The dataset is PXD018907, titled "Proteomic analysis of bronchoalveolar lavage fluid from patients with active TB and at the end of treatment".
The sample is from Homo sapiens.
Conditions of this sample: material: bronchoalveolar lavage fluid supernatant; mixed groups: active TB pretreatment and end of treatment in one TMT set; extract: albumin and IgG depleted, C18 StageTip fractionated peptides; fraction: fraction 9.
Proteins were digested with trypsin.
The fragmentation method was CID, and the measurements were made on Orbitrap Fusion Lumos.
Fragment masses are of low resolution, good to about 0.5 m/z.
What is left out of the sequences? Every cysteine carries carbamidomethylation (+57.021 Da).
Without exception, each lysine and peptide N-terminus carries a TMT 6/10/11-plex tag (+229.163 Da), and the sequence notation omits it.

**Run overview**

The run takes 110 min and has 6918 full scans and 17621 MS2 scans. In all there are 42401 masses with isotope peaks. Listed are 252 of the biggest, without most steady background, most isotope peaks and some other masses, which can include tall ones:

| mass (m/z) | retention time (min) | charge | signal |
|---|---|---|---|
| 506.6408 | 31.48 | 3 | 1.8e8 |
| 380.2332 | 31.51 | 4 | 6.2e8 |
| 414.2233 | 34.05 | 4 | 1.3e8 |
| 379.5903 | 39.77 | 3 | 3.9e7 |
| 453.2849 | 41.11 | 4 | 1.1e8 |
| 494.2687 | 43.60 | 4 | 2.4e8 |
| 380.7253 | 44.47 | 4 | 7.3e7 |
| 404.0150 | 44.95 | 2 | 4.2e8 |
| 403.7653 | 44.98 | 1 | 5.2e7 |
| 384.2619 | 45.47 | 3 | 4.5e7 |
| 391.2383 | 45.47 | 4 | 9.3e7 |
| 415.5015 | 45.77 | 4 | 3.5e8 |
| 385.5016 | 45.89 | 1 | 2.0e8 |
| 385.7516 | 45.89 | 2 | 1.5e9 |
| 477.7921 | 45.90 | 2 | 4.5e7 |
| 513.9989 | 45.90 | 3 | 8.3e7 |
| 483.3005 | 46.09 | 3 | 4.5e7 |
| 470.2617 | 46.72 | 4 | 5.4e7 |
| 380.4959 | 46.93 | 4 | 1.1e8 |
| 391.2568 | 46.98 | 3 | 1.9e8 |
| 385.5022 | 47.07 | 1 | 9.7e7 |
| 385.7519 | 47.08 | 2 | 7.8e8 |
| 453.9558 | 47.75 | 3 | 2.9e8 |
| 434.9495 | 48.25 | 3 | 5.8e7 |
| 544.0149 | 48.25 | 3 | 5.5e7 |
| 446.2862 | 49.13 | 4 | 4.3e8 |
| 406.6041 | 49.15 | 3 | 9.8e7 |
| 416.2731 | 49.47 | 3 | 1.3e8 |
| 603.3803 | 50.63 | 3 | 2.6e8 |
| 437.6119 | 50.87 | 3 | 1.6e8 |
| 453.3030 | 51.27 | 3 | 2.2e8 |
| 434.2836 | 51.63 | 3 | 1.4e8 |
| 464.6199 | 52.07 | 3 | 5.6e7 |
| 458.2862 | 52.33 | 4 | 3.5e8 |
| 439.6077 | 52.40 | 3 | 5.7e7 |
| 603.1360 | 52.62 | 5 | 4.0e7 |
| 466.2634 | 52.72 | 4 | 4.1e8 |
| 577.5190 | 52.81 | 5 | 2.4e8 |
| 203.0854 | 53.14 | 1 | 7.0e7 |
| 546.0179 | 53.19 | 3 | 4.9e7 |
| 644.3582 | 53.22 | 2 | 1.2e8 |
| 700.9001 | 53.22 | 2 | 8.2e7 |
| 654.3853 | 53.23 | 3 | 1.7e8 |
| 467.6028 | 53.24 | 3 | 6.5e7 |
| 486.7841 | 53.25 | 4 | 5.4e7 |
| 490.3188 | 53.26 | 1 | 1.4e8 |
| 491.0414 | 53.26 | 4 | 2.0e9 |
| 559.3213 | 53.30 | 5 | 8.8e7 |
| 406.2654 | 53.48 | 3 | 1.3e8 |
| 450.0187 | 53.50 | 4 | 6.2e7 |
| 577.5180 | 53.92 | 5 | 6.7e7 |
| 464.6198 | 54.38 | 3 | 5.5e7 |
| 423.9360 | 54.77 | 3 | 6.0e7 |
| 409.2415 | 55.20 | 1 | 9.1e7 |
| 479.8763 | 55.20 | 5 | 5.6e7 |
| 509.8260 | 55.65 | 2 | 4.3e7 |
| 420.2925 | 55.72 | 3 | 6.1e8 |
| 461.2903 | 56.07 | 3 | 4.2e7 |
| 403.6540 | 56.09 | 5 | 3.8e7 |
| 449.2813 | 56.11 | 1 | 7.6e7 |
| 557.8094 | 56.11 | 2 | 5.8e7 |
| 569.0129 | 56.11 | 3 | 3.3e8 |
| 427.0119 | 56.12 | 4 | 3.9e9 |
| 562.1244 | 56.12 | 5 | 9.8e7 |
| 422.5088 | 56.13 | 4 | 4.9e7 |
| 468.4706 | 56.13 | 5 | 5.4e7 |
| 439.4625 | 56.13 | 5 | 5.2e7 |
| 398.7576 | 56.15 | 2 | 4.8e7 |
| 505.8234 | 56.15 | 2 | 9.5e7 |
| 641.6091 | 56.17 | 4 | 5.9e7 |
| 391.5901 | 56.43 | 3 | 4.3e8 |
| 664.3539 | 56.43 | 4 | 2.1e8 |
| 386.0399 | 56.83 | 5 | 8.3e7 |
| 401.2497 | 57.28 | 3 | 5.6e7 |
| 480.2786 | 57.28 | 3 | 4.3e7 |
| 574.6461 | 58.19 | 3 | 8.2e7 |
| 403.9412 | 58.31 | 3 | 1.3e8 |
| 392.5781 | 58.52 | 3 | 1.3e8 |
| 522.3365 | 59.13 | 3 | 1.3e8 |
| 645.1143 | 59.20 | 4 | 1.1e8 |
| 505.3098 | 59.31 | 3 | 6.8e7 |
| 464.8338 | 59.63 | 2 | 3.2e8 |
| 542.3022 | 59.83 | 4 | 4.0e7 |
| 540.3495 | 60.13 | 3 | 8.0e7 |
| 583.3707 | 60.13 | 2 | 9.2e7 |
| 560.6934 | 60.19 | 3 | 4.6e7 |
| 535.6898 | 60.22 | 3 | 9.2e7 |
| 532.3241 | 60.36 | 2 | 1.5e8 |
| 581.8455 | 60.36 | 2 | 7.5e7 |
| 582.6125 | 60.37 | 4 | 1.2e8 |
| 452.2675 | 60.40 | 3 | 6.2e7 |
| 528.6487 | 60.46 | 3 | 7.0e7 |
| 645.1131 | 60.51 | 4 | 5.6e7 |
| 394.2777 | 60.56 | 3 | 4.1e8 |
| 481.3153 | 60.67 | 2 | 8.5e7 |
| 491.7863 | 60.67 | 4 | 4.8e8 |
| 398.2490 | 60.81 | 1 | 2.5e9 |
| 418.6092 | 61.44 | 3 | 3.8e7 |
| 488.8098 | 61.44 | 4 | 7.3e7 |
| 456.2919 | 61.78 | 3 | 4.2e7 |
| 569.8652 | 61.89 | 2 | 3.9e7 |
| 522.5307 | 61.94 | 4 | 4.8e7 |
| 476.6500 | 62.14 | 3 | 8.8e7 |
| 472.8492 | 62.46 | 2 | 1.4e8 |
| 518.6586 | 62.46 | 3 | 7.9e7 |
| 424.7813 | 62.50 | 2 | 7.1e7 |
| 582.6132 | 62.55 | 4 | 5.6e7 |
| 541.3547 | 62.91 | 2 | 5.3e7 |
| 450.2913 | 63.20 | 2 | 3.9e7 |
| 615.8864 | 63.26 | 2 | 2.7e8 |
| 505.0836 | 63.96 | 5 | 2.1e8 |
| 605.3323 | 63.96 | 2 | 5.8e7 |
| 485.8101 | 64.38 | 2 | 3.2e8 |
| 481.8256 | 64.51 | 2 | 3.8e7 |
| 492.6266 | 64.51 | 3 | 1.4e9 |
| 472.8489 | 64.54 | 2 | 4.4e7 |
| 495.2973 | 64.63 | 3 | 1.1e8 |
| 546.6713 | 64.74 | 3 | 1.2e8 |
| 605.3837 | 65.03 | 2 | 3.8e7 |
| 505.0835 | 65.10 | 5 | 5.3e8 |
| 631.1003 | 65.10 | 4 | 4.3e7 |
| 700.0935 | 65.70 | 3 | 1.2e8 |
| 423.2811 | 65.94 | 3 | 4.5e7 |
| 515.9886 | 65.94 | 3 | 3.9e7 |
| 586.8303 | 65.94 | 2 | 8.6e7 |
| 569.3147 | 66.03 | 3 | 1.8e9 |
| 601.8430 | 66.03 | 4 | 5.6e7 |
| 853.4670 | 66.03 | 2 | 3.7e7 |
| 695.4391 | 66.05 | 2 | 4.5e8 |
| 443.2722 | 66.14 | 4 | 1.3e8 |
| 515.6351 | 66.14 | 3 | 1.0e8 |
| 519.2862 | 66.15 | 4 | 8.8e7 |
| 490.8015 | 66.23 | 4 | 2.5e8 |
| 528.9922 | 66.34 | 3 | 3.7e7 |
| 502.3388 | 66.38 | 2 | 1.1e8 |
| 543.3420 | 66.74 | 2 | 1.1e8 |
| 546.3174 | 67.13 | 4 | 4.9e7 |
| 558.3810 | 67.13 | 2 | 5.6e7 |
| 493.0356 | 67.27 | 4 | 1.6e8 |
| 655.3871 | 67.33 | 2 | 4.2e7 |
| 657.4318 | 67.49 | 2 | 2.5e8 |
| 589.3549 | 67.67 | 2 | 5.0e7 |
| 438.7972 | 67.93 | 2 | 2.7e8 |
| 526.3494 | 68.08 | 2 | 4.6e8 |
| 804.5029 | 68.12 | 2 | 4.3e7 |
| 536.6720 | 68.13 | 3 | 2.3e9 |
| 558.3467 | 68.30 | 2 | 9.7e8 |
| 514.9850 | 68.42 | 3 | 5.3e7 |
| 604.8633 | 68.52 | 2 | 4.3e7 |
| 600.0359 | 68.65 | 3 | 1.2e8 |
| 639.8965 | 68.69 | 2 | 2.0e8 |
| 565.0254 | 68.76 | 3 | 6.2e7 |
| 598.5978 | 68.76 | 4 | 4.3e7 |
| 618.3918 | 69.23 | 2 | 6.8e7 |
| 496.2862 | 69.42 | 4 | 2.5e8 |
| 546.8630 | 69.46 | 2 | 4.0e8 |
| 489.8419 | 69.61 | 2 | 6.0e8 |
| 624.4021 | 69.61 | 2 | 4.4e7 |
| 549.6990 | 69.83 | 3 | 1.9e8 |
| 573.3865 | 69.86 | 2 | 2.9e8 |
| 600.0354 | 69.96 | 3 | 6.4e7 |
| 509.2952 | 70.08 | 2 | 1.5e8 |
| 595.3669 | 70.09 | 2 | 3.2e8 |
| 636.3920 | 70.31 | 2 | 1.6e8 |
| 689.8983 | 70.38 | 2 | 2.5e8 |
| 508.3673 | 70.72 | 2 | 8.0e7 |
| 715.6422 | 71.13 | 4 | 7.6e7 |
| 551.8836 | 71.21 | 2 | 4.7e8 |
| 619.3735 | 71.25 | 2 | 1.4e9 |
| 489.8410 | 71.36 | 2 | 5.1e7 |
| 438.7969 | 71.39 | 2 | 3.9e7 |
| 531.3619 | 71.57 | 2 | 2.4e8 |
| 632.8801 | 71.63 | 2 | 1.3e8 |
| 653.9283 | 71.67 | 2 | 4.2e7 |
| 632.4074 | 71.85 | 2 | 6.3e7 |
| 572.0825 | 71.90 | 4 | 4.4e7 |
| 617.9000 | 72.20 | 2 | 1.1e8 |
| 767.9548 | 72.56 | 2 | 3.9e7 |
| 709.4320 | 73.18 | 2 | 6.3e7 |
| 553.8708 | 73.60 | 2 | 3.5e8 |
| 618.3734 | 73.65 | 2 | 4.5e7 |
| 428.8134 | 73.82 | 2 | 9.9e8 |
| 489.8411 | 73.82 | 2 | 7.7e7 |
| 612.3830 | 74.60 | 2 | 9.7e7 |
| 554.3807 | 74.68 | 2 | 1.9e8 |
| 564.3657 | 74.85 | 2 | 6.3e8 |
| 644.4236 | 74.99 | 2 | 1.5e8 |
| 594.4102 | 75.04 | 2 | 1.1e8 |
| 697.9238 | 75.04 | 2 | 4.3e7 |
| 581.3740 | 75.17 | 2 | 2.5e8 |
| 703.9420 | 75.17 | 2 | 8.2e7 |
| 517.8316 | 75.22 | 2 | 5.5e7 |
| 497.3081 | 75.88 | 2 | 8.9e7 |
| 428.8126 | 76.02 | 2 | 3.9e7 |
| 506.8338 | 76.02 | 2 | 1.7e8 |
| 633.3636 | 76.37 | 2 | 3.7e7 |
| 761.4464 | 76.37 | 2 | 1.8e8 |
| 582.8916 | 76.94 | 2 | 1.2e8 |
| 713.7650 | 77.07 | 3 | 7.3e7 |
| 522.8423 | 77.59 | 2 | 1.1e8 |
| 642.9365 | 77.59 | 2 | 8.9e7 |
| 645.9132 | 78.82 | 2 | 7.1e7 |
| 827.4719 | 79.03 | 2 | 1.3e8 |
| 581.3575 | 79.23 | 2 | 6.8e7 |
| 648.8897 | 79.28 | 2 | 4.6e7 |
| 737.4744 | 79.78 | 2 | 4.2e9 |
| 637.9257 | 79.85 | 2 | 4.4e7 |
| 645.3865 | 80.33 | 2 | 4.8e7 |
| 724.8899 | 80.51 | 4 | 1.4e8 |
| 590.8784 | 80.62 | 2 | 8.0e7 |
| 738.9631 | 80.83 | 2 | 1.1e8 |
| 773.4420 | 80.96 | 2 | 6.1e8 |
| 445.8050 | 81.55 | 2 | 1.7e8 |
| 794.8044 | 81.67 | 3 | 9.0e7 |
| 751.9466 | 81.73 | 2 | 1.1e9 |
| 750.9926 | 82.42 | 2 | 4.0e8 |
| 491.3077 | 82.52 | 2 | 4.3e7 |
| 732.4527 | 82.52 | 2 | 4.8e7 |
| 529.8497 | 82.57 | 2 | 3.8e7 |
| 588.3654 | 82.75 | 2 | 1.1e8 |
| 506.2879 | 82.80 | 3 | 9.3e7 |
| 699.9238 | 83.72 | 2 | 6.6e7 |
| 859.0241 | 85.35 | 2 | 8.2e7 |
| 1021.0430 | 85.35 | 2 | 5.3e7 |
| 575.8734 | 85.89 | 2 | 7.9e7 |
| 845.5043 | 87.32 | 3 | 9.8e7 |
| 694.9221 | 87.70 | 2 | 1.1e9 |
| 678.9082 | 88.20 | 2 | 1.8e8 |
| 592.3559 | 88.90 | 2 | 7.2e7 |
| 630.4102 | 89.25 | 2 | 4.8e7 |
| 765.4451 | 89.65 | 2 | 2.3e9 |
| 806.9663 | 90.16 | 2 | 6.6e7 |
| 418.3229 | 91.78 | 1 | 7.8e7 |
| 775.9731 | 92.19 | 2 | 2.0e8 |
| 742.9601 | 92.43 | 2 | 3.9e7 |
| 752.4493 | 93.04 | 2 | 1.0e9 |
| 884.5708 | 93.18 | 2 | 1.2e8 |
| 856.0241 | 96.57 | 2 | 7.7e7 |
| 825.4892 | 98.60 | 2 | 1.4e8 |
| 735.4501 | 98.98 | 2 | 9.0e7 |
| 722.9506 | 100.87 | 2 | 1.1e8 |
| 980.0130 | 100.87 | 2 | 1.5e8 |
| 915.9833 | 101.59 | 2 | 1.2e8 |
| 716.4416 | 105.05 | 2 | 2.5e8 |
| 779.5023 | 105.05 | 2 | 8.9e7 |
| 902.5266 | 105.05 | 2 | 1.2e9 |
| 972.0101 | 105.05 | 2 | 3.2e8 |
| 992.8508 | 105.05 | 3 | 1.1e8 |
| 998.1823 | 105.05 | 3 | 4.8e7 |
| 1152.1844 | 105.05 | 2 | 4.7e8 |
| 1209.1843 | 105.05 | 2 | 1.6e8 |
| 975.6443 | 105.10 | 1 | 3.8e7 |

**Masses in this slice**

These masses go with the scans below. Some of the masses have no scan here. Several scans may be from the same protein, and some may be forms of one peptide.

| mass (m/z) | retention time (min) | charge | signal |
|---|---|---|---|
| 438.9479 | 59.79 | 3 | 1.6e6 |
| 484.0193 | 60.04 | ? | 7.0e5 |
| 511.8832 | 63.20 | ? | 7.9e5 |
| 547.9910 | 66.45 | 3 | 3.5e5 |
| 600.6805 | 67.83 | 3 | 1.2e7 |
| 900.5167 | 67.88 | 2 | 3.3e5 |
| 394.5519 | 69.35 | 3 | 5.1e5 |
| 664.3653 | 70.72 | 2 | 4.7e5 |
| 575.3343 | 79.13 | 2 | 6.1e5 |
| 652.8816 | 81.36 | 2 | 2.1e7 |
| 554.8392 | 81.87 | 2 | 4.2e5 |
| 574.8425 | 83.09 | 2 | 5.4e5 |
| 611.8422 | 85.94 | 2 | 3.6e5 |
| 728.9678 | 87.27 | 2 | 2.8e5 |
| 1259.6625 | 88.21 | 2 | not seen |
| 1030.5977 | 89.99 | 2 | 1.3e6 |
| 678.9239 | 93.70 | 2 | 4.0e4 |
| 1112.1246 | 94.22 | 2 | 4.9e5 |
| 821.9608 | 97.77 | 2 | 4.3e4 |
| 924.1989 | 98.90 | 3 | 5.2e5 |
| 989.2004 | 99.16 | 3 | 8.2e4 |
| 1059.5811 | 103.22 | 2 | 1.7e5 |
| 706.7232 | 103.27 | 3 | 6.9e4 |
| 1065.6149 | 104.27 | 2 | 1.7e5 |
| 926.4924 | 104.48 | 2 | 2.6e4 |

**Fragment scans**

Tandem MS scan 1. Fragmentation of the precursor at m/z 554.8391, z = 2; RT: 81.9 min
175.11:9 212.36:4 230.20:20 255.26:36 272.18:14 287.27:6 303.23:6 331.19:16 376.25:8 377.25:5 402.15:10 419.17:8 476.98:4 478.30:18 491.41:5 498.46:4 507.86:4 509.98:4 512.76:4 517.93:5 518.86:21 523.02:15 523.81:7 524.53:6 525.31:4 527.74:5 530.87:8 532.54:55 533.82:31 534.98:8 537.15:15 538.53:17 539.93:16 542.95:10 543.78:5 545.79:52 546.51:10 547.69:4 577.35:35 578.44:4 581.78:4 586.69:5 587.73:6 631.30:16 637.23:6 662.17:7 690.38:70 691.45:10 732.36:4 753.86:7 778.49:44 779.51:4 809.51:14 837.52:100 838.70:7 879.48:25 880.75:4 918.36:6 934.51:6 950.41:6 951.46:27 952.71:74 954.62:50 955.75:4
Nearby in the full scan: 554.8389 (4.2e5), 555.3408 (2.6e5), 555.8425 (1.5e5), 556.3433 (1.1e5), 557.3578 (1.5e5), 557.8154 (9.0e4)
Peak labels: 175.11: y1, 272.18: y2, 303.23: a1, 331.19: b1, 402.15: y3-17, 419.17: y3, 478.30: b2, 532.54: y4, 545.79: precursor-18(2+), 577.35: b3, 578.44: b3 isotope, 631.30: y5, 690.38: b4, 691.45: b4 isotope, 778.49: y6, 779.51: y6 isotope, 809.51: a5, 837.52: b5, 838.70: b5 isotope, 934.51: b6
Peptide call: TFVLFPR [0.99]
From: Actin-related protein 2/3 complex subunit 2 (ARPC2, O15144)

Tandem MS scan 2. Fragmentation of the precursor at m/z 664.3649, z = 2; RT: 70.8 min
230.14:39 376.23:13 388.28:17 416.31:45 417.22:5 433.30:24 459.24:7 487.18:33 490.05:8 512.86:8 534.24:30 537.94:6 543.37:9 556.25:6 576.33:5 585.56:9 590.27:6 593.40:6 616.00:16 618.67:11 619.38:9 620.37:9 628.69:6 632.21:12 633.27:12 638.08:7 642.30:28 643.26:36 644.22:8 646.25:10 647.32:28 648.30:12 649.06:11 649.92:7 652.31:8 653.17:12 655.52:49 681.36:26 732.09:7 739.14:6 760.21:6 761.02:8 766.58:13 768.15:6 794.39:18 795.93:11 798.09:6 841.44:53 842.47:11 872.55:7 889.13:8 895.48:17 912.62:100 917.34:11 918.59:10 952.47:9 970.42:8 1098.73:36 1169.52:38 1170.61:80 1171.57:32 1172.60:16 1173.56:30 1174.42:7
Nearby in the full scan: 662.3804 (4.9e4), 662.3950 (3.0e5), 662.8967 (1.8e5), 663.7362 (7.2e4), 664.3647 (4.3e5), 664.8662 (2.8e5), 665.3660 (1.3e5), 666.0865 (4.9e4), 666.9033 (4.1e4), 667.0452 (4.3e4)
Peak labels: 376.23: y1, 388.28: a1, 416.31: b1, 417.22: b1 isotope, 433.30: y2, 459.24: a2, 487.18: b2, 534.24: y3, 619.38: a3, 647.32: b3, 648.30: b3 isotope, 655.52: precursor-18(2+), 681.36: y4, 794.39: b4, 841.44: y5, 842.47: y5 isotope, 895.48: b5, 912.62: y6, 952.47: b6
Peptide call: WACFTGK [0.99]
From: Dipeptidyl peptidase 1 (CTSC, P53634)

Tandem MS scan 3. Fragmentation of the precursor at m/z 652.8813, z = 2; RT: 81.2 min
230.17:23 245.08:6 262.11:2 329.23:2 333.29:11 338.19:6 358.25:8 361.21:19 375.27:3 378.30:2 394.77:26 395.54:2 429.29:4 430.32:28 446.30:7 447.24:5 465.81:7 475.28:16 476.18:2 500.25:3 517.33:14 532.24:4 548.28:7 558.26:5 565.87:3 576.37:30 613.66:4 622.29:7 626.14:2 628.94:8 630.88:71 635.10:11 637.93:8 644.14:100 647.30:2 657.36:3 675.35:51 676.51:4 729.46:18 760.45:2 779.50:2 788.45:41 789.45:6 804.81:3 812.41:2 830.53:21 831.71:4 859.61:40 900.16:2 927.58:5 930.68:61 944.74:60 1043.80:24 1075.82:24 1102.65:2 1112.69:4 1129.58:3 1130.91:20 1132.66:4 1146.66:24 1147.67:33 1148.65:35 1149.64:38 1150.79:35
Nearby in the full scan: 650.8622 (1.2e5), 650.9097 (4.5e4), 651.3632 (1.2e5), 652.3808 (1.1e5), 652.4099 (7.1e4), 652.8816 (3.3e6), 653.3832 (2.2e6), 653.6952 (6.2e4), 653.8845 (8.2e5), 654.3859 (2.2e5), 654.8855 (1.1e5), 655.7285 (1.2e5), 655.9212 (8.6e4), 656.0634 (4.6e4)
Peak labels: 245.08: y2-17, 262.11: y2, 333.29: a1, 358.25: y3-17, 361.21: b1, 375.27: y3, 429.29: y4-17, 446.30: y4, 475.28: b2, 476.18: b2 isotope, 500.25: y5-17, 517.33: y5, 548.28: a3, 558.26: b3-18, 576.37: b3, 644.14: precursor-18(2+), 657.36: b4-18, 675.35: b4, 676.51: b4 isotope, 729.46: y7, 760.45: a5, 788.45: b5, 789.45: b5 isotope, 812.41: y8-18, 830.53: y8, 831.71: y8 isotope, 859.61: b6, 927.58: y9-17, 930.68: b7, 944.74: y9, 1043.80: b8, 1112.69: b9-18, 1130.91: b9
Peptide call: MNTVIAALSR [0.99]
From: Corticosteroid-binding globulin (SERPINA6, P08185)

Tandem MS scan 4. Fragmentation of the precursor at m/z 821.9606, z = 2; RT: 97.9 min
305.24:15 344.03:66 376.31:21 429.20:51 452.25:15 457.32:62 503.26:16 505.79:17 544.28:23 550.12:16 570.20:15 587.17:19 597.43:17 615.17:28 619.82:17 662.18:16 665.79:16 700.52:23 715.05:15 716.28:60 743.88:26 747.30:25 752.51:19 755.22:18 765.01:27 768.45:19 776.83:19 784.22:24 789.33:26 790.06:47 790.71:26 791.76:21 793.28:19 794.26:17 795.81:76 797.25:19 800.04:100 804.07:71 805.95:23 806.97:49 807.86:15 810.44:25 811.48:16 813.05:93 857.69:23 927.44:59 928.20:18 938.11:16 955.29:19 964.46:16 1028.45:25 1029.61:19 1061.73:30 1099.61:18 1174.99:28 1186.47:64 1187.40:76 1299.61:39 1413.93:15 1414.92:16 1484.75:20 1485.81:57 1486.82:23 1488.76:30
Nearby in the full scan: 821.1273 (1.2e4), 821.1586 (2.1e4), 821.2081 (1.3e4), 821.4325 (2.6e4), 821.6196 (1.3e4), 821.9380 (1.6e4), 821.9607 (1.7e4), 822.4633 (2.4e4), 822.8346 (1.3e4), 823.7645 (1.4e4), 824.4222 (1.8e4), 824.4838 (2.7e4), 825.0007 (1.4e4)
Peak labels: 344.03: b1, 429.20: a2, 457.32: b2, 544.28: b3, 550.12: y9(2+), 587.17: a4, 597.43: b4-18, 615.17: b4, 716.28: b5, 813.05: precursor-18(2+), 927.44: y7, 1028.45: y8, 1029.61: y8 isotope, 1099.61: y9, 1186.47: y10, 1299.61: y11
Peptide call: NISATPTFLFFR [0.99]
From: Thioredoxin-like protein 1 (TXNL1, O43396)

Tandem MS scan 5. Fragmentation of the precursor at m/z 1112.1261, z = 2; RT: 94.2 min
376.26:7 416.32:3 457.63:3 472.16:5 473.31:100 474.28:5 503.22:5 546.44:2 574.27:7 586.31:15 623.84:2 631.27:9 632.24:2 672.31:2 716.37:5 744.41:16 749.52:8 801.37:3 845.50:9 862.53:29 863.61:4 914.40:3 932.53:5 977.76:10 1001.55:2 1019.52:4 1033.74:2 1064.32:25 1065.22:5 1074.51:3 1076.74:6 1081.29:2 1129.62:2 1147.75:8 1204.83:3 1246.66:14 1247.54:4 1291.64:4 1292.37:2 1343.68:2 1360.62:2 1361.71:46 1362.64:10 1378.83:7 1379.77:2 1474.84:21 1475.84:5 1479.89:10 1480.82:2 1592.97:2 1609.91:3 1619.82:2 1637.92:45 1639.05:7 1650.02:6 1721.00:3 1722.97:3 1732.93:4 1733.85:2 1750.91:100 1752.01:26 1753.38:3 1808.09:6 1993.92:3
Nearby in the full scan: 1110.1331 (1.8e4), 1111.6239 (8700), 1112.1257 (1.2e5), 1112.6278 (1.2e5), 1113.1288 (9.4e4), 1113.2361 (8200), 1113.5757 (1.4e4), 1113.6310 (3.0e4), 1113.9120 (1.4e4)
Peak labels: 376.26: y1, 416.32: b1, 473.31: y2, 474.28: y2 isotope, 503.22: b2, 546.44: a3, 574.27: b3, 586.31: y3, 631.27: b4, 632.24: b4 isotope, 716.37: a5, 744.41: b5, 749.52: y4, 845.50: b6, 862.53: y5, 863.61: y5 isotope, 914.40: b7-18, 932.53: b7, 977.76: y6, 1001.55: b8-18, 1019.52: b8, 1076.74: y7, 1129.62: b9-18, 1147.75: b9, 1204.83: y8, 1246.66: b10, 1247.54: b10 isotope, 1291.64: y9, 1343.68: b11-18, 1361.71: b11, 1362.64: b11 isotope, 1378.83: y10, 1379.77: y10 isotope, 1474.84: b12, 1475.84: b12 isotope, 1479.89: y11, 1480.82: y11 isotope, 1592.97: y12, 1609.91: a13, 1619.82: b13-18, 1637.92: b13, 1639.05: b13 isotope, 1650.02: y13, 1721.00: y14, 1722.97: a14, 1732.93: b14-18, 1750.91: b14, 1752.01: b14 isotope, 1808.09: y15
Peptide call: WSAGLTSSQVDLYIPK [0.99]
From: Corticosteroid-binding globulin (SERPINA6, P08185)

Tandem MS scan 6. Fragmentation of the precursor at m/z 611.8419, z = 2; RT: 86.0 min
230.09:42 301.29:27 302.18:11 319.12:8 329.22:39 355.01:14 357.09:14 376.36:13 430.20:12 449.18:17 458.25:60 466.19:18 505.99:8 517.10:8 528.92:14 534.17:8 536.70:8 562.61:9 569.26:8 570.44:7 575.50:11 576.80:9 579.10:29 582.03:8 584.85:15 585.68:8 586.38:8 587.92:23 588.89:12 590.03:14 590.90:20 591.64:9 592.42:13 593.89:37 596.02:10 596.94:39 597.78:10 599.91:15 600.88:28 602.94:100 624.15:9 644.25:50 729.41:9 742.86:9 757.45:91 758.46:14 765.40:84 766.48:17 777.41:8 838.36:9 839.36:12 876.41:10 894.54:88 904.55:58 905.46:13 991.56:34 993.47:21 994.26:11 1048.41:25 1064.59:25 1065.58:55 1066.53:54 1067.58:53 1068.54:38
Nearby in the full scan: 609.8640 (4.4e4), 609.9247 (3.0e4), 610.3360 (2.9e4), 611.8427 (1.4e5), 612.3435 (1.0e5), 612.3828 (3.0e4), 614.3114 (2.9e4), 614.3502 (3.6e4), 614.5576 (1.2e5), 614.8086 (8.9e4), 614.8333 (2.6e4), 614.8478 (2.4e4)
Peak labels: 301.29: a1, 319.12: y3, 329.22: b1, 430.20: a2, 449.18: y4-17, 458.25: b2, 466.19: y4, 602.94: precursor-18(2+), 644.25: b3, 729.41: a4, 757.45: b4, 758.46: b4 isotope, 765.40: y6, 766.48: y6 isotope, 894.54: y7, 904.55: b5, 905.46: b5 isotope, 991.56: b6, 1048.41: b7
Peptide call: VEWIFSGR [0.99]
From: Junctional adhesion molecule-like (JAML, Q86YT9)

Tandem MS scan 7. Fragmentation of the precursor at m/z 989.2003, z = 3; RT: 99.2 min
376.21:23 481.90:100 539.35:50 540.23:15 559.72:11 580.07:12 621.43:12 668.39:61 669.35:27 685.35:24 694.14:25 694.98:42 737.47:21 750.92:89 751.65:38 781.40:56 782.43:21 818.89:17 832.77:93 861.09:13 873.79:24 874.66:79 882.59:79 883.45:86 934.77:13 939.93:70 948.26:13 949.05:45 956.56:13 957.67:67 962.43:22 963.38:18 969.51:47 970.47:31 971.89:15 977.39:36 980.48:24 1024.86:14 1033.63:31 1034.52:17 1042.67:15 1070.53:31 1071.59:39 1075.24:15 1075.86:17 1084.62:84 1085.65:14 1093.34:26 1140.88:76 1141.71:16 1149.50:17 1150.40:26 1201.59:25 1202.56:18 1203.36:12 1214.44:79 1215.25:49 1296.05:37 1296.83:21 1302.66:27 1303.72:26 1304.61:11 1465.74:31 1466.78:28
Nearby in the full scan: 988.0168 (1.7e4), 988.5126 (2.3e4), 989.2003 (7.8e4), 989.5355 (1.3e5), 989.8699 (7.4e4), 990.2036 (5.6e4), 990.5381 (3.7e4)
Peak labels: 376.21: y1, 481.90: b4(2+), 539.35: y2, 540.23: y2 isotope, 580.07: b6(2+), 668.39: y3, 669.35: y3 isotope, 750.92: b9(2+), 781.40: y4, 782.43: y4 isotope, 832.77: b10(2+), 882.59: y5, 883.45: b11(2+), 962.43: b4, 969.51: y6, 970.47: y6 isotope, 1033.63: b14-18(2+), 1042.67: b14(2+), 1070.53: y7, 1093.34: b15(2+), 1149.50: b16(2+), 1201.59: y8, 1202.56: y8 isotope, 1214.44: b17(2+), 1296.05: b18(2+), 1302.66: y9, 1303.72: y9 isotope, 1465.74: y10, 1466.78: y10 isotope
Peptide call: KEMDPVTQLYTMTSTLEYK [0.99]
From: CD166 antigen (ALCAM, Q13740)

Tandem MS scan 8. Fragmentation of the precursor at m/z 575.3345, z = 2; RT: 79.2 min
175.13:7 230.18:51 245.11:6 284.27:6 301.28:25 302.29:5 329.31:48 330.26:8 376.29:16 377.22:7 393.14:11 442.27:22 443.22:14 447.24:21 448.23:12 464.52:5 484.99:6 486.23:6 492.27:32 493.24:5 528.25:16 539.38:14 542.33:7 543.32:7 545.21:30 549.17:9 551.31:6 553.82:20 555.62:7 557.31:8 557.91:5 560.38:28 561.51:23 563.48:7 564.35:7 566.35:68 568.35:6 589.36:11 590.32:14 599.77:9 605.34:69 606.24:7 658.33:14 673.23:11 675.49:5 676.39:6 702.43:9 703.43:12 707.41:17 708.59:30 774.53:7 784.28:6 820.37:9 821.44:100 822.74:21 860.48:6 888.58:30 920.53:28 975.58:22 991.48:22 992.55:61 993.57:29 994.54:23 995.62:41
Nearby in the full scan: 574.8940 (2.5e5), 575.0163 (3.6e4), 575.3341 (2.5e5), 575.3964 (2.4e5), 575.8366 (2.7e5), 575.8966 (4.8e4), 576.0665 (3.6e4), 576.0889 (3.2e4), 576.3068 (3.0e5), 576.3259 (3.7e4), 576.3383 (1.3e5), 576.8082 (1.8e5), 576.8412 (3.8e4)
Peak labels: 175.13: y1, 245.11: y2-17, 301.28: a1, 329.31: b1, 492.27: b2, 493.24: b2 isotope, 528.25: y4-17, 545.21: y4, 566.35: precursor-18(2+), 605.34: b3, 606.24: b3 isotope, 658.33: y5, 702.43: b4, 821.44: y6, 860.48: a5, 888.58: b5, 975.58: b6
Peptide call: VYLPWSR [0.99]
From: Complement factor H-related protein 4 (CFHR4, Q92496)

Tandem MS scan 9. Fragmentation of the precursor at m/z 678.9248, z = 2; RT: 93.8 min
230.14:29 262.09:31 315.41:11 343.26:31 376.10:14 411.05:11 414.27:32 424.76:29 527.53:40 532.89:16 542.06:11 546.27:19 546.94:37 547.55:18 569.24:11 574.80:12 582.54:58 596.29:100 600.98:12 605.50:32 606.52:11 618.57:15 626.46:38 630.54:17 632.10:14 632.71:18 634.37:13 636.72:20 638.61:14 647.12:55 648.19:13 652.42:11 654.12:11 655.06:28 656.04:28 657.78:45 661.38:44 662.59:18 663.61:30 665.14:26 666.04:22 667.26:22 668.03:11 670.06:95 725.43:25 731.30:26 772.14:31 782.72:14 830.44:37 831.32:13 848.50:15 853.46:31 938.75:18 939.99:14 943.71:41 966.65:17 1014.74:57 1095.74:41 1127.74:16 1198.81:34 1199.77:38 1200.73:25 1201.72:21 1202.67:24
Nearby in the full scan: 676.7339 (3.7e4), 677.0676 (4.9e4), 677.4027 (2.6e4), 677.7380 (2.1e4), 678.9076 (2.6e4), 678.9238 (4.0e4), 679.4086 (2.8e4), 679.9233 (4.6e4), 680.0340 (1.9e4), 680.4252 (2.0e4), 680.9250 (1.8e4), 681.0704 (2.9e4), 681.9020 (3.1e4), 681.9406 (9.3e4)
Peak labels: 262.09: y2, 315.41: a1, 343.26: b1, 414.27: b2, 527.53: b3, 626.46: b4, 632.10: y6, 670.06: precursor-18(2+), 725.43: b5, 731.30: y7, 782.72: b6, 830.44: y8, 831.32: y8 isotope, 853.46: b7, 943.71: y9, 966.65: b8, 1014.74: y10, 1095.74: b9
Peptide call: IALVVGALESR [0.99]
From: Leukotriene A-4 hydrolase (LTA4H, P09960)

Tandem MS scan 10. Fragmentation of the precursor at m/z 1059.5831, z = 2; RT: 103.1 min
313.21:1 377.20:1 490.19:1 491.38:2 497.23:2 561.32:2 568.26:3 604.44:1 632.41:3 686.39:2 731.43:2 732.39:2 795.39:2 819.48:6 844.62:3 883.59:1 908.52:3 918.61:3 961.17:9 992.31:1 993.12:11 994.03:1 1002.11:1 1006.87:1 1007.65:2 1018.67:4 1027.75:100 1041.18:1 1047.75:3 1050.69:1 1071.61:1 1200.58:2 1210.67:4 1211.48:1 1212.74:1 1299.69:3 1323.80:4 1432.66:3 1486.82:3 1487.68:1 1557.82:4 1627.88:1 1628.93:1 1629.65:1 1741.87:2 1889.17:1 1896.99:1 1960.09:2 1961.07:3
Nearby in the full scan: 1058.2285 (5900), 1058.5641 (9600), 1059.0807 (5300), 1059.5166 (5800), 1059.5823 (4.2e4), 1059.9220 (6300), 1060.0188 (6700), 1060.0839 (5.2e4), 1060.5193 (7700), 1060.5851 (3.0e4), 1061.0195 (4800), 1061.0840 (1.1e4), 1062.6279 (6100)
Peak labels: 377.20: b1, 561.32: b3, 632.41: b4, 795.39: b5, 819.48: y5, 908.52: b6, 918.61: y6, 993.12: b13(2+), 1047.75: y7, 1071.61: b7, 1200.58: b8, 1210.67: y8, 1211.48: y8 isotope, 1299.69: b9, 1323.80: y9, 1557.82: y11, 1627.88: b12, 1741.87: y13
Peptide call: M(ox)LAAYLYEVSQLKD [0.99]
From: Cytosolic non-specific dipeptidase (CNDP2, Q96KP4)

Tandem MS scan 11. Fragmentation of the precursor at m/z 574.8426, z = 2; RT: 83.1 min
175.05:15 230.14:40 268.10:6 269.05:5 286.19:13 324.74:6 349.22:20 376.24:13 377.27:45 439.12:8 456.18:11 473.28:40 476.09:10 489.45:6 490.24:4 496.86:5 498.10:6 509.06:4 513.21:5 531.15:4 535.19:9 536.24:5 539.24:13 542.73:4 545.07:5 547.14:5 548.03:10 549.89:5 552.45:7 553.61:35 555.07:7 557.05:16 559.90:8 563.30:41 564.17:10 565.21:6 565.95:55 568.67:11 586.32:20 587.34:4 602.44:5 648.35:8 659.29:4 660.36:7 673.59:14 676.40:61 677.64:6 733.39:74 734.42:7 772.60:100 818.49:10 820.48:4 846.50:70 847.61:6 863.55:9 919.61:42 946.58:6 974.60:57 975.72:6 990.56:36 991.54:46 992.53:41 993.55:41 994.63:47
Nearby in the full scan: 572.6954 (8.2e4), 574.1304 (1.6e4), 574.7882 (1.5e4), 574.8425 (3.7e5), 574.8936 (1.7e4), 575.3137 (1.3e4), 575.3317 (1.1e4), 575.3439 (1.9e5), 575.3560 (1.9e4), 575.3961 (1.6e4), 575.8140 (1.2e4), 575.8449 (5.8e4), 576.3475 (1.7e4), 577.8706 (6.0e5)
Peak labels: 175.05: y1, 286.19: y2-17, 349.22: a1, 377.27: b1, 456.18: y4-17, 473.28: y4, 535.19: a2, 563.30: b2, 564.17: b2 isotope, 565.95: precursor-18(2+), 586.32: y5, 587.34: y5 isotope, 648.35: a3, 676.40: b3, 733.39: b4, 734.42: b4 isotope, 772.60: y6, 818.49: a5, 846.50: b5, 847.61: b5 isotope, 946.58: a6, 974.60: b6, 975.72: b6 isotope
Peptide call: FWIGLQR [0.99]
From: Complement component C1q receptor (CD93, Q9NPY3)

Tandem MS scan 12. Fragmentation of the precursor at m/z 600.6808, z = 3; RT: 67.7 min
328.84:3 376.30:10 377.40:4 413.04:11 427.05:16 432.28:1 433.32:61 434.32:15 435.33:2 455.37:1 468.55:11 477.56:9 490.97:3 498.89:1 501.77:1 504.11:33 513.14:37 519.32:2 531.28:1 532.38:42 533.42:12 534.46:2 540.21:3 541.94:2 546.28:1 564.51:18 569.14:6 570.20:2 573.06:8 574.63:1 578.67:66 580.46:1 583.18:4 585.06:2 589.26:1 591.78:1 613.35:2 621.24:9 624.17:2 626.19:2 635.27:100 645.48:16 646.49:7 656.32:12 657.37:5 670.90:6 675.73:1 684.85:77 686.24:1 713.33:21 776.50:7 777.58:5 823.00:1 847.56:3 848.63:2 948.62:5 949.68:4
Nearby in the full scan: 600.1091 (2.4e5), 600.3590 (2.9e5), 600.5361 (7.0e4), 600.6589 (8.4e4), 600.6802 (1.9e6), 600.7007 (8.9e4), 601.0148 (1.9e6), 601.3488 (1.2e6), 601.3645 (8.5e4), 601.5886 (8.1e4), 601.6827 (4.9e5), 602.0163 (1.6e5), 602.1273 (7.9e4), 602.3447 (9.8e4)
Peak labels: 328.84: b4(2+), 376.30: y1, 427.05: b6(2+), 433.32: y2, 434.32: y2 isotope, 468.55: b7-18(2+), 477.56: b7(2+), 513.14: b8(2+), 532.38: y3, 533.42: y3 isotope, 573.06: y9(2+), 578.67: b9(2+), 635.27: b10(2+), 645.48: y4, 646.49: y4 isotope, 656.32: b4, 657.37: b4 isotope, 684.85: b11(2+), 713.33: b12(2+), 776.50: y5, 847.56: y6, 948.62: y7, 949.68: y7 isotope
Peptide call: ASMHPVTAMLVGK [0.99]
From: Leukotriene A-4 hydrolase (LTA4H, P09960)

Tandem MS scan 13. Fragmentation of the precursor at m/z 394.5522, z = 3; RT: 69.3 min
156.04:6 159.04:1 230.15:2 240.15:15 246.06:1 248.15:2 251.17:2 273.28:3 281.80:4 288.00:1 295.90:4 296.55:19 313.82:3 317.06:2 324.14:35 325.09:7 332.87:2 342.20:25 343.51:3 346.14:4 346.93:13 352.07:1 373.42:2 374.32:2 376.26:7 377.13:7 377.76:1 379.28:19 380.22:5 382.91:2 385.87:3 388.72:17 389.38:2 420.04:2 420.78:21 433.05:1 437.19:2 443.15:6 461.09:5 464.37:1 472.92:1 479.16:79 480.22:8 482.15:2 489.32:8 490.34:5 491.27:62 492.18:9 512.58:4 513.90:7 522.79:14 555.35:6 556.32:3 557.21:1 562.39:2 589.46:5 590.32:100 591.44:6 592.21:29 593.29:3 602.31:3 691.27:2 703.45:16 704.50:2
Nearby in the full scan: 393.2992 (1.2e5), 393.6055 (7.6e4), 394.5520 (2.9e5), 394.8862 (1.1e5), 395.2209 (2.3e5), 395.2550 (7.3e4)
Peak labels: 156.04: y1, 240.15: y3(2+), 296.55: y4(2+), 324.14: y2-18, 342.20: y2, 346.14: y5(2+), 377.13: b1, 388.72: precursor-18(3+), 420.78: b5(2+), 479.16: y3, 480.22: y3 isotope, 491.27: b2, 492.18: b2 isotope, 513.90: b6(2+), 562.39: a3, 590.32: b3, 591.44: b3 isotope, 592.21: y4, 593.29: y4 isotope, 703.45: b4, 704.50: b4 isotope
Peptide call: FNVLHWH [0.99]
From: Beta-hexosaminidase subunit beta (HEXB, P07686)

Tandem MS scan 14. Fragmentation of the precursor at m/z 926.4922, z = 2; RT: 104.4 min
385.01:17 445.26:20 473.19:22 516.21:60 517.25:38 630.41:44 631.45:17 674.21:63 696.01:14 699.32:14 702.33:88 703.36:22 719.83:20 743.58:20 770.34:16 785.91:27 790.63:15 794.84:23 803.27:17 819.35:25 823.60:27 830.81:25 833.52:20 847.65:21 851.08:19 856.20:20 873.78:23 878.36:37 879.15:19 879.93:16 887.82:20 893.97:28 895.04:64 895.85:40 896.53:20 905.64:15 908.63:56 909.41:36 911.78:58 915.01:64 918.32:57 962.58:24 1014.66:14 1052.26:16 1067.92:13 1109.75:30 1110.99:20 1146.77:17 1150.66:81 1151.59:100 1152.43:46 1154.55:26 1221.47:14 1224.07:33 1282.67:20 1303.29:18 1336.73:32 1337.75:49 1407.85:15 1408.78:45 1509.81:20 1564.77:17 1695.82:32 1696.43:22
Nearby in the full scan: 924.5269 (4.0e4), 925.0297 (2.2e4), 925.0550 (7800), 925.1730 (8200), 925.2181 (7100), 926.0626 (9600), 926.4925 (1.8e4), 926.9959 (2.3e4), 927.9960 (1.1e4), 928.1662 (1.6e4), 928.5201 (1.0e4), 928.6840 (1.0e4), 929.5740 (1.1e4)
Peak labels: 445.26: b2, 516.21: b3, 630.41: y5, 631.45: y5 isotope, 702.33: b4, 703.36: b4 isotope, 743.58: y6, 962.58: b6, 1109.75: b7, 1150.66: y9, 1336.73: y10, 1407.85: y11
Peptide call: NTAWPYFLPMLNR [0.99]
From: V-type proton ATPase subunit H (ATP6V1H, Q9UI12)

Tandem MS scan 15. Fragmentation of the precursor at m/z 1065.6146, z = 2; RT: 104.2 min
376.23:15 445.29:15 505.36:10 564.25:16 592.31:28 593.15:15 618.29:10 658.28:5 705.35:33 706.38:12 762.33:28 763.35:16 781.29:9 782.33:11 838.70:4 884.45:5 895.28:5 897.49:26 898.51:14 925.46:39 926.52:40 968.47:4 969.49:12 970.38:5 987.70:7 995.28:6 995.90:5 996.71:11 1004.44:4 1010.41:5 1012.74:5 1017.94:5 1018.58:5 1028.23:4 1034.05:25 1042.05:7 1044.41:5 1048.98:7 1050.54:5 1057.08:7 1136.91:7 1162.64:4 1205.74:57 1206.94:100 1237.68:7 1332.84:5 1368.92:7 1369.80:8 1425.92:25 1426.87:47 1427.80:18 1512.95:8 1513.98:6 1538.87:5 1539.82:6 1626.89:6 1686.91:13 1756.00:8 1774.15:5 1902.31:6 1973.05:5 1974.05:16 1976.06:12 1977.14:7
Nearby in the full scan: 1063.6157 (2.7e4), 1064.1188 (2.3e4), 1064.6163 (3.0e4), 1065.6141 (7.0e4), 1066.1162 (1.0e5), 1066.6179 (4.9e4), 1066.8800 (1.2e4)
Peak labels: 376.23: y1, 445.29: b2, 505.36: y2, 564.25: a3, 592.31: b3, 618.29: y3, 705.35: b4, 706.38: b4 isotope, 762.33: b5, 763.35: b5 isotope, 781.29: y4, 897.49: a6, 925.46: b6, 1004.44: b7-18, 1205.74: y8, 1332.84: b10-17, 1368.92: y9, 1425.92: y10, 1512.95: b11, 1513.98: b11 isotope, 1538.87: y11
Peptide call: SQFIGYPITLYLEK [0.50]; or SQFLGYPITLYLEK [0.50]
From: Heat shock protein HSP 90-beta (HSP90AB1, P08238) (or a close relative)

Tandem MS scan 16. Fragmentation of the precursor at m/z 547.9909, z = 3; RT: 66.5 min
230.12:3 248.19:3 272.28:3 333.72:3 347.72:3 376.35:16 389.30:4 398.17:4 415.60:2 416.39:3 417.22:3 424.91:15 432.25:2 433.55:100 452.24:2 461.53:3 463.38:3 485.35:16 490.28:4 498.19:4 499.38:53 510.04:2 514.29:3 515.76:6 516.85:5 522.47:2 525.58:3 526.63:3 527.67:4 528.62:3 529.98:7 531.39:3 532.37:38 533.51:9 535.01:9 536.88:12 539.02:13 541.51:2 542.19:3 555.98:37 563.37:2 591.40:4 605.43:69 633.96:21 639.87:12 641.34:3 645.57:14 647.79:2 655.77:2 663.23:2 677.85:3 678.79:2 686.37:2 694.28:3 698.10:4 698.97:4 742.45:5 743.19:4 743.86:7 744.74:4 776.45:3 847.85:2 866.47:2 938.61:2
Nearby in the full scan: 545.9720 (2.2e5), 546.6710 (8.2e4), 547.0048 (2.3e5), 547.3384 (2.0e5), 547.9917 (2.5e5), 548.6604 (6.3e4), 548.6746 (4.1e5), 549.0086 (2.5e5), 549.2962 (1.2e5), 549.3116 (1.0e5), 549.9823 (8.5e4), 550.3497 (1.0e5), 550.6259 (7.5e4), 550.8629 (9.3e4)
Compared with scan 12, the neutral mass is about 158.07 Da lighter. Recurring here: scan 12's y1, y2, y3, y4 and y5. Shifted by that mass, divided by the ion's charge: that scan's b4 to 498.19 (b2 here), b9(2+) to 499.38 (b7(2+) here), b10(2+) to 555.98 (b8(2+) here), b11(2+) to 605.43 (b9(2+) here), b12(2+) to 633.96 (b10(2+) here).
Peak labels: 376.35: y1, 433.55: y2, 498.19: b2, 499.38: b7(2+), 532.37: y3, 533.51: y3 isotope, 555.98: b8(2+), 605.43: b9(2+), 633.96: b10(2+), 645.57: y4, 776.45: y5, 866.47: b6
Peptide call: MHPVTAMLVGK [0.99]
From: Leukotriene A-4 hydrolase (LTA4H, P09960)

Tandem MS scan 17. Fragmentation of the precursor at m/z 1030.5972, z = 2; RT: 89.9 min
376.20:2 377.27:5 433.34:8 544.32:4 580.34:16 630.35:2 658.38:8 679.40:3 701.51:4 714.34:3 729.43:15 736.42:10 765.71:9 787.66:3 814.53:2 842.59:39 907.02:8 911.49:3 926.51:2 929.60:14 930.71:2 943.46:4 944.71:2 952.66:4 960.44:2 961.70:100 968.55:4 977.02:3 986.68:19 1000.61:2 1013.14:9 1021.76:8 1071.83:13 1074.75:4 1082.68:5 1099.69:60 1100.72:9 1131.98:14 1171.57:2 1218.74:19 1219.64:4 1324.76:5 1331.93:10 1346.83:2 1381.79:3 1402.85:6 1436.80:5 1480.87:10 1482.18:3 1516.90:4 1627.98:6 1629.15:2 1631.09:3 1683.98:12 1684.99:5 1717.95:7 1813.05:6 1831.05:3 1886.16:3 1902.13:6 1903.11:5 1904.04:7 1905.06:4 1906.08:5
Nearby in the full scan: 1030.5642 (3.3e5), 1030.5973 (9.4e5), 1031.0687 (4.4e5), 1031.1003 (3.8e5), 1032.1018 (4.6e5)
Peak labels: 376.20: y1, 433.34: y2, 544.32: b3, 580.34: y3, 630.35: a4, 658.38: b4, 679.40: y4, 701.51: a5, 729.43: b5, 736.42: y5, 814.53: a6, 842.59: b6, 911.49: b7-18, 929.60: b7, 930.71: b7 isotope, 961.70: y7, 968.55: b8-18, 986.68: b8, 1021.76: precursor-18(2+), 1074.75: y8, 1082.68: b9-17, 1099.69: b9, 1100.72: b9 isotope, 1218.74: y10, 1219.64: y10 isotope, 1324.76: b11, 1331.93: y11, 1381.79: b12, 1402.85: y12, 1480.87: b13, 1516.90: y13, 1627.98: b14, 1629.15: b14 isotope, 1631.09: y14, 1684.99: b15, 1717.95: y15
Peptide call: LSNNALSGLPQGVFGK [0.99]
From: Carboxypeptidase N subunit 2 (CPN2, P22792)

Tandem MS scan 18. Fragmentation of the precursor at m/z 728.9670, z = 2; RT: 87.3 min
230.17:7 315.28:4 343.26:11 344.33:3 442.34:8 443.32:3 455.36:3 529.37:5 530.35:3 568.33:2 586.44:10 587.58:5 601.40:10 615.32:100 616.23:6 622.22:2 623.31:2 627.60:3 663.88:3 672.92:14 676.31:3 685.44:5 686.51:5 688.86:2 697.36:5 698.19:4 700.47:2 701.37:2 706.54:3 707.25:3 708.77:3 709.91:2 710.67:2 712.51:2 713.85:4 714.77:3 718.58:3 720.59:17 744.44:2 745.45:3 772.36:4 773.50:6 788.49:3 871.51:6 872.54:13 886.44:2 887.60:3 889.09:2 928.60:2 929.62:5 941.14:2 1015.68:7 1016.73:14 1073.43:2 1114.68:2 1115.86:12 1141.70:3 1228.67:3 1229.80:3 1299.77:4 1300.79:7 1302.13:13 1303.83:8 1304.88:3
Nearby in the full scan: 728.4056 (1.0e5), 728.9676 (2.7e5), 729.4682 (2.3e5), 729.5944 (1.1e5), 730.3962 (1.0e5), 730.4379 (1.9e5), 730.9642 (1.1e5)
Peak labels: 315.28: a1, 343.26: b1, 442.34: b2, 443.32: b2 isotope, 529.37: b3, 586.44: y3, 615.32: b7(2+), 685.44: y4, 744.44: a5, 772.36: b5, 928.60: y6, 1015.68: y7, 1114.68: y8, 1228.67: b7
Peptide call: LVSGWVKPI [0.98]
From: Isocitrate dehydrogenase [NADP] cytoplasmic (IDH1, O75874)

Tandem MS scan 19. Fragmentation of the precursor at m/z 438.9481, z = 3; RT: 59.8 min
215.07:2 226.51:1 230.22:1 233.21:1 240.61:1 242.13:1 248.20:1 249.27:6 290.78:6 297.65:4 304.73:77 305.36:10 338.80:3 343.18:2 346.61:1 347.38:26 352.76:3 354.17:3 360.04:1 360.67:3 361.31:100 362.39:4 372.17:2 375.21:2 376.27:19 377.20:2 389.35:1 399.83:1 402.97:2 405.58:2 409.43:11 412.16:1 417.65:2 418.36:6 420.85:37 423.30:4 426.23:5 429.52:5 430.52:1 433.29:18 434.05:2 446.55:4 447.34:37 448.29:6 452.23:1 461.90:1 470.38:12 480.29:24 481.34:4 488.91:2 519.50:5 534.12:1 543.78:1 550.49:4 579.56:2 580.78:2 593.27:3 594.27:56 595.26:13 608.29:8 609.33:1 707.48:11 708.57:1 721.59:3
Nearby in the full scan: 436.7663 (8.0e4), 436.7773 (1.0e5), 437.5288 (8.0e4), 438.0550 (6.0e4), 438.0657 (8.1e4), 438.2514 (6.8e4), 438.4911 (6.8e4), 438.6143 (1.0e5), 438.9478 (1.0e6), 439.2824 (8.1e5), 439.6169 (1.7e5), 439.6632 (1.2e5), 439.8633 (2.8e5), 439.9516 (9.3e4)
Peak labels: 297.65: y3(2+), 304.73: b3(2+), 343.18: b1, 354.17: y4(2+), 361.31: b4(2+), 376.27: y1, 377.20: y1 isotope, 418.36: y5(2+), 433.29: precursor-18(3+), 447.34: y2, 448.29: y2 isotope, 470.38: b6(2+), 480.29: b2, 481.34: b2 isotope, 594.27: y3, 595.26: y3 isotope, 608.29: b3, 609.33: b3 isotope, 707.48: y4, 708.57: y4 isotope, 721.59: b4
Peptide call: LHQLFAK [0.99]
From: Corticosteroid-binding globulin (SERPINA6, P08185)

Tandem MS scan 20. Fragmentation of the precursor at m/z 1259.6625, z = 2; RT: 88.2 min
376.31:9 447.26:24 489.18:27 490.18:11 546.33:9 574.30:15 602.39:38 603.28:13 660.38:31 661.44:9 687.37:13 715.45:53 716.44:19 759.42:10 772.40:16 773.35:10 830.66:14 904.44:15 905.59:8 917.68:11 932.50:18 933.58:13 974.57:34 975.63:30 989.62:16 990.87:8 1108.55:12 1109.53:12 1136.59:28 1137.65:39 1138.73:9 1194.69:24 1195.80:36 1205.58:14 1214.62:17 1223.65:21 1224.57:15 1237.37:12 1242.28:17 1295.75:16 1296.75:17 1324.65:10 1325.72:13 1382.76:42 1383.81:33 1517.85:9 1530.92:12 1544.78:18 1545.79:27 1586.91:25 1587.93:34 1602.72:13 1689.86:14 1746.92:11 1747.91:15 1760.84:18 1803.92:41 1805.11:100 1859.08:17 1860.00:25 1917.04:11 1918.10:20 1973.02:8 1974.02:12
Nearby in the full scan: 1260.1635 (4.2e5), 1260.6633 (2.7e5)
Peak labels: 376.31: y1, 447.26: y2, 489.18: b2, 490.18: b2 isotope, 546.33: y3, 574.30: a3, 602.39: b3, 603.28: b3 isotope, 660.38: y4, 661.44: y4 isotope, 687.37: a4, 715.45: b4, 716.44: b4 isotope, 759.42: y5, 772.40: b5, 830.66: y6, 904.44: a6, 917.68: y7, 932.50: b6, 933.58: b6 isotope, 974.57: y8, 989.62: b7, 1108.55: a8, 1136.59: b8, 1137.65: y9, 1138.73: y9 isotope, 1194.69: y10, 1205.58: b9-18, 1223.65: b9, 1224.57: b9 isotope, 1295.75: y11, 1324.65: b10, 1382.76: y12, 1383.81: y12 isotope, 1544.78: b12, 1586.91: y14, 1746.92: y15, 1803.92: y16, 1917.04: y17, 1973.02: b17
Peptide call: VCLIGCGFSTGYGSAVNVAK [0.99]
From: Alcohol dehydrogenase 1A (ADH1A, P07327) (or a close relative)

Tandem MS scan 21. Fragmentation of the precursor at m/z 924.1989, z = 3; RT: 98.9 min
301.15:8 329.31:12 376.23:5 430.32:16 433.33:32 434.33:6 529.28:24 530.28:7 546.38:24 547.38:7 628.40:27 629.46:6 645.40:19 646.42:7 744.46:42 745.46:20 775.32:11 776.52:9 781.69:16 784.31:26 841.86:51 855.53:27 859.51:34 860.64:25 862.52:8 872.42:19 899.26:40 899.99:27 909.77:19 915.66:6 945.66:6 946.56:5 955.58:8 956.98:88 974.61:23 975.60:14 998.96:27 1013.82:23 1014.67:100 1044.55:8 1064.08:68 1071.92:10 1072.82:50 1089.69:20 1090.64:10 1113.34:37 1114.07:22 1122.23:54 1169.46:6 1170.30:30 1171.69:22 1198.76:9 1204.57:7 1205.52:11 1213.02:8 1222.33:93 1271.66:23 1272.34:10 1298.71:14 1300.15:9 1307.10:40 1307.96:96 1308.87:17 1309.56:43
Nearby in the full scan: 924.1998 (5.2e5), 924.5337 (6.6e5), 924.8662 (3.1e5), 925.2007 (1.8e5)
Peak labels: 301.15: a1, 329.31: b1, 376.23: y1, 430.32: b2 or y6(2+), 433.33: y2, 434.33: y2 isotope, 529.28: b3, 530.28: b3 isotope, 546.38: y3, 547.38: y3 isotope, 628.40: b4, 629.46: b4 isotope, 645.40: y4, 646.42: y4 isotope, 744.46: y5, 745.46: y5 isotope, 781.69: y10(2+), 784.31: b10(2+), 841.86: b11(2+), 859.51: y6, 862.52: b6, 899.26: b12(2+), 945.66: b7-18, 956.98: b13(2+), 974.61: y7, 975.60: y7 isotope, 998.96: y14(2+), 1044.55: b8-18, 1071.92: y15(2+), 1089.69: y8, 1090.64: y8 isotope, 1113.34: b16(2+), 1169.46: b17(2+), 1204.57: y9
Peptide call: VTVVFSTVFKDDDDVVIGK [0.99]
From: Actin-related protein 2/3 complex subunit 2 (ARPC2, O15144)

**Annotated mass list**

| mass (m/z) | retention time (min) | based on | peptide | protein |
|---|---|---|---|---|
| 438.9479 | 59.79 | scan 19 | LHQLFAK | SERPINA6 |
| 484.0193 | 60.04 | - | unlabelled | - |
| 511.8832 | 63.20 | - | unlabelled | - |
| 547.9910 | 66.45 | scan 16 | MHPVTAMLVGK | LTA4H |
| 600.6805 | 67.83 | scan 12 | ASMHPVTAMLVGK | LTA4H |
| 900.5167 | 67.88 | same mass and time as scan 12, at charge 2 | ASMHPVTAMLVGK | LTA4H |
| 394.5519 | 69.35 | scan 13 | FNVLHWH | HEXB |
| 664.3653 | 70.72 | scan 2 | WACFTGK | CTSC |
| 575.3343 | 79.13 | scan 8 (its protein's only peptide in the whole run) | VYLPWSR | CFHR4 (rests on one peptide) |
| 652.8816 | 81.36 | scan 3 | MNTVIAALSR | SERPINA6 |
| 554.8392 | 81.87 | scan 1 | TFVLFPR | ARPC2 |
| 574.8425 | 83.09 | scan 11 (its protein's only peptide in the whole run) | FWIGLQR | CD93 (rests on one peptide) |
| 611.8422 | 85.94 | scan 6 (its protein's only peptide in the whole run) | VEWIFSGR | JAML (rests on one peptide) |
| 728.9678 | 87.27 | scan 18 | LVSGWVKPI | IDH1 |
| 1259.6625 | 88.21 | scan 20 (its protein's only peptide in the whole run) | VCLIGCGFSTGYGSAVNVAK | ADH1A (or a close relative) (rests on one peptide) |
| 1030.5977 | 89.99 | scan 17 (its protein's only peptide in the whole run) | LSNNALSGLPQGVFGK | CPN2 (rests on one peptide) |
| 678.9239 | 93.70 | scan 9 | IALVVGALESR | LTA4H |
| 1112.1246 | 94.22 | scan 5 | WSAGLTSSQVDLYIPK | SERPINA6 |
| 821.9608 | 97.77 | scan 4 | NISATPTFLFFR | TXNL1 |
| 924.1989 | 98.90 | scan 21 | VTVVFSTVFKDDDDVVIGK | ARPC2 |
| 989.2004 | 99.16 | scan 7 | KEMDPVTQLYTMTSTLEYK | ALCAM |
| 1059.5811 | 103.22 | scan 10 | M(ox)LAAYLYEVSQLKD | CNDP2 |
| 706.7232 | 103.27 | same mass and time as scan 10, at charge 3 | M(ox)LAAYLYEVSQLKD | CNDP2 |
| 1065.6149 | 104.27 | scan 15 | SQFIGYPITLYLEK (I or L uncertain) | HSP90AB1 (or a close relative) |
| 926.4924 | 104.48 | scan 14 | NTAWPYFLPMLNR | ATP6V1H |

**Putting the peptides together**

- Scans 1 and 21: 2 peptides of Actin-related protein 2/3 complex subunit 2 (ARPC2, O15144). These scans cover residues 161-179 and 224-230 of its 300 residues.
- Scans 3, 5 and 19: 3 peptides of Corticosteroid-binding globulin (SERPINA6, P08185). These scans cover residues 112-118, 273-282 and 288-303 of its 405 residues.
- Scans 9, 12 and 16: 3 peptides of Leukotriene A-4 hydrolase (LTA4H, P09960). These scans cover residues 203-213 and 594-606 of its 611 residues.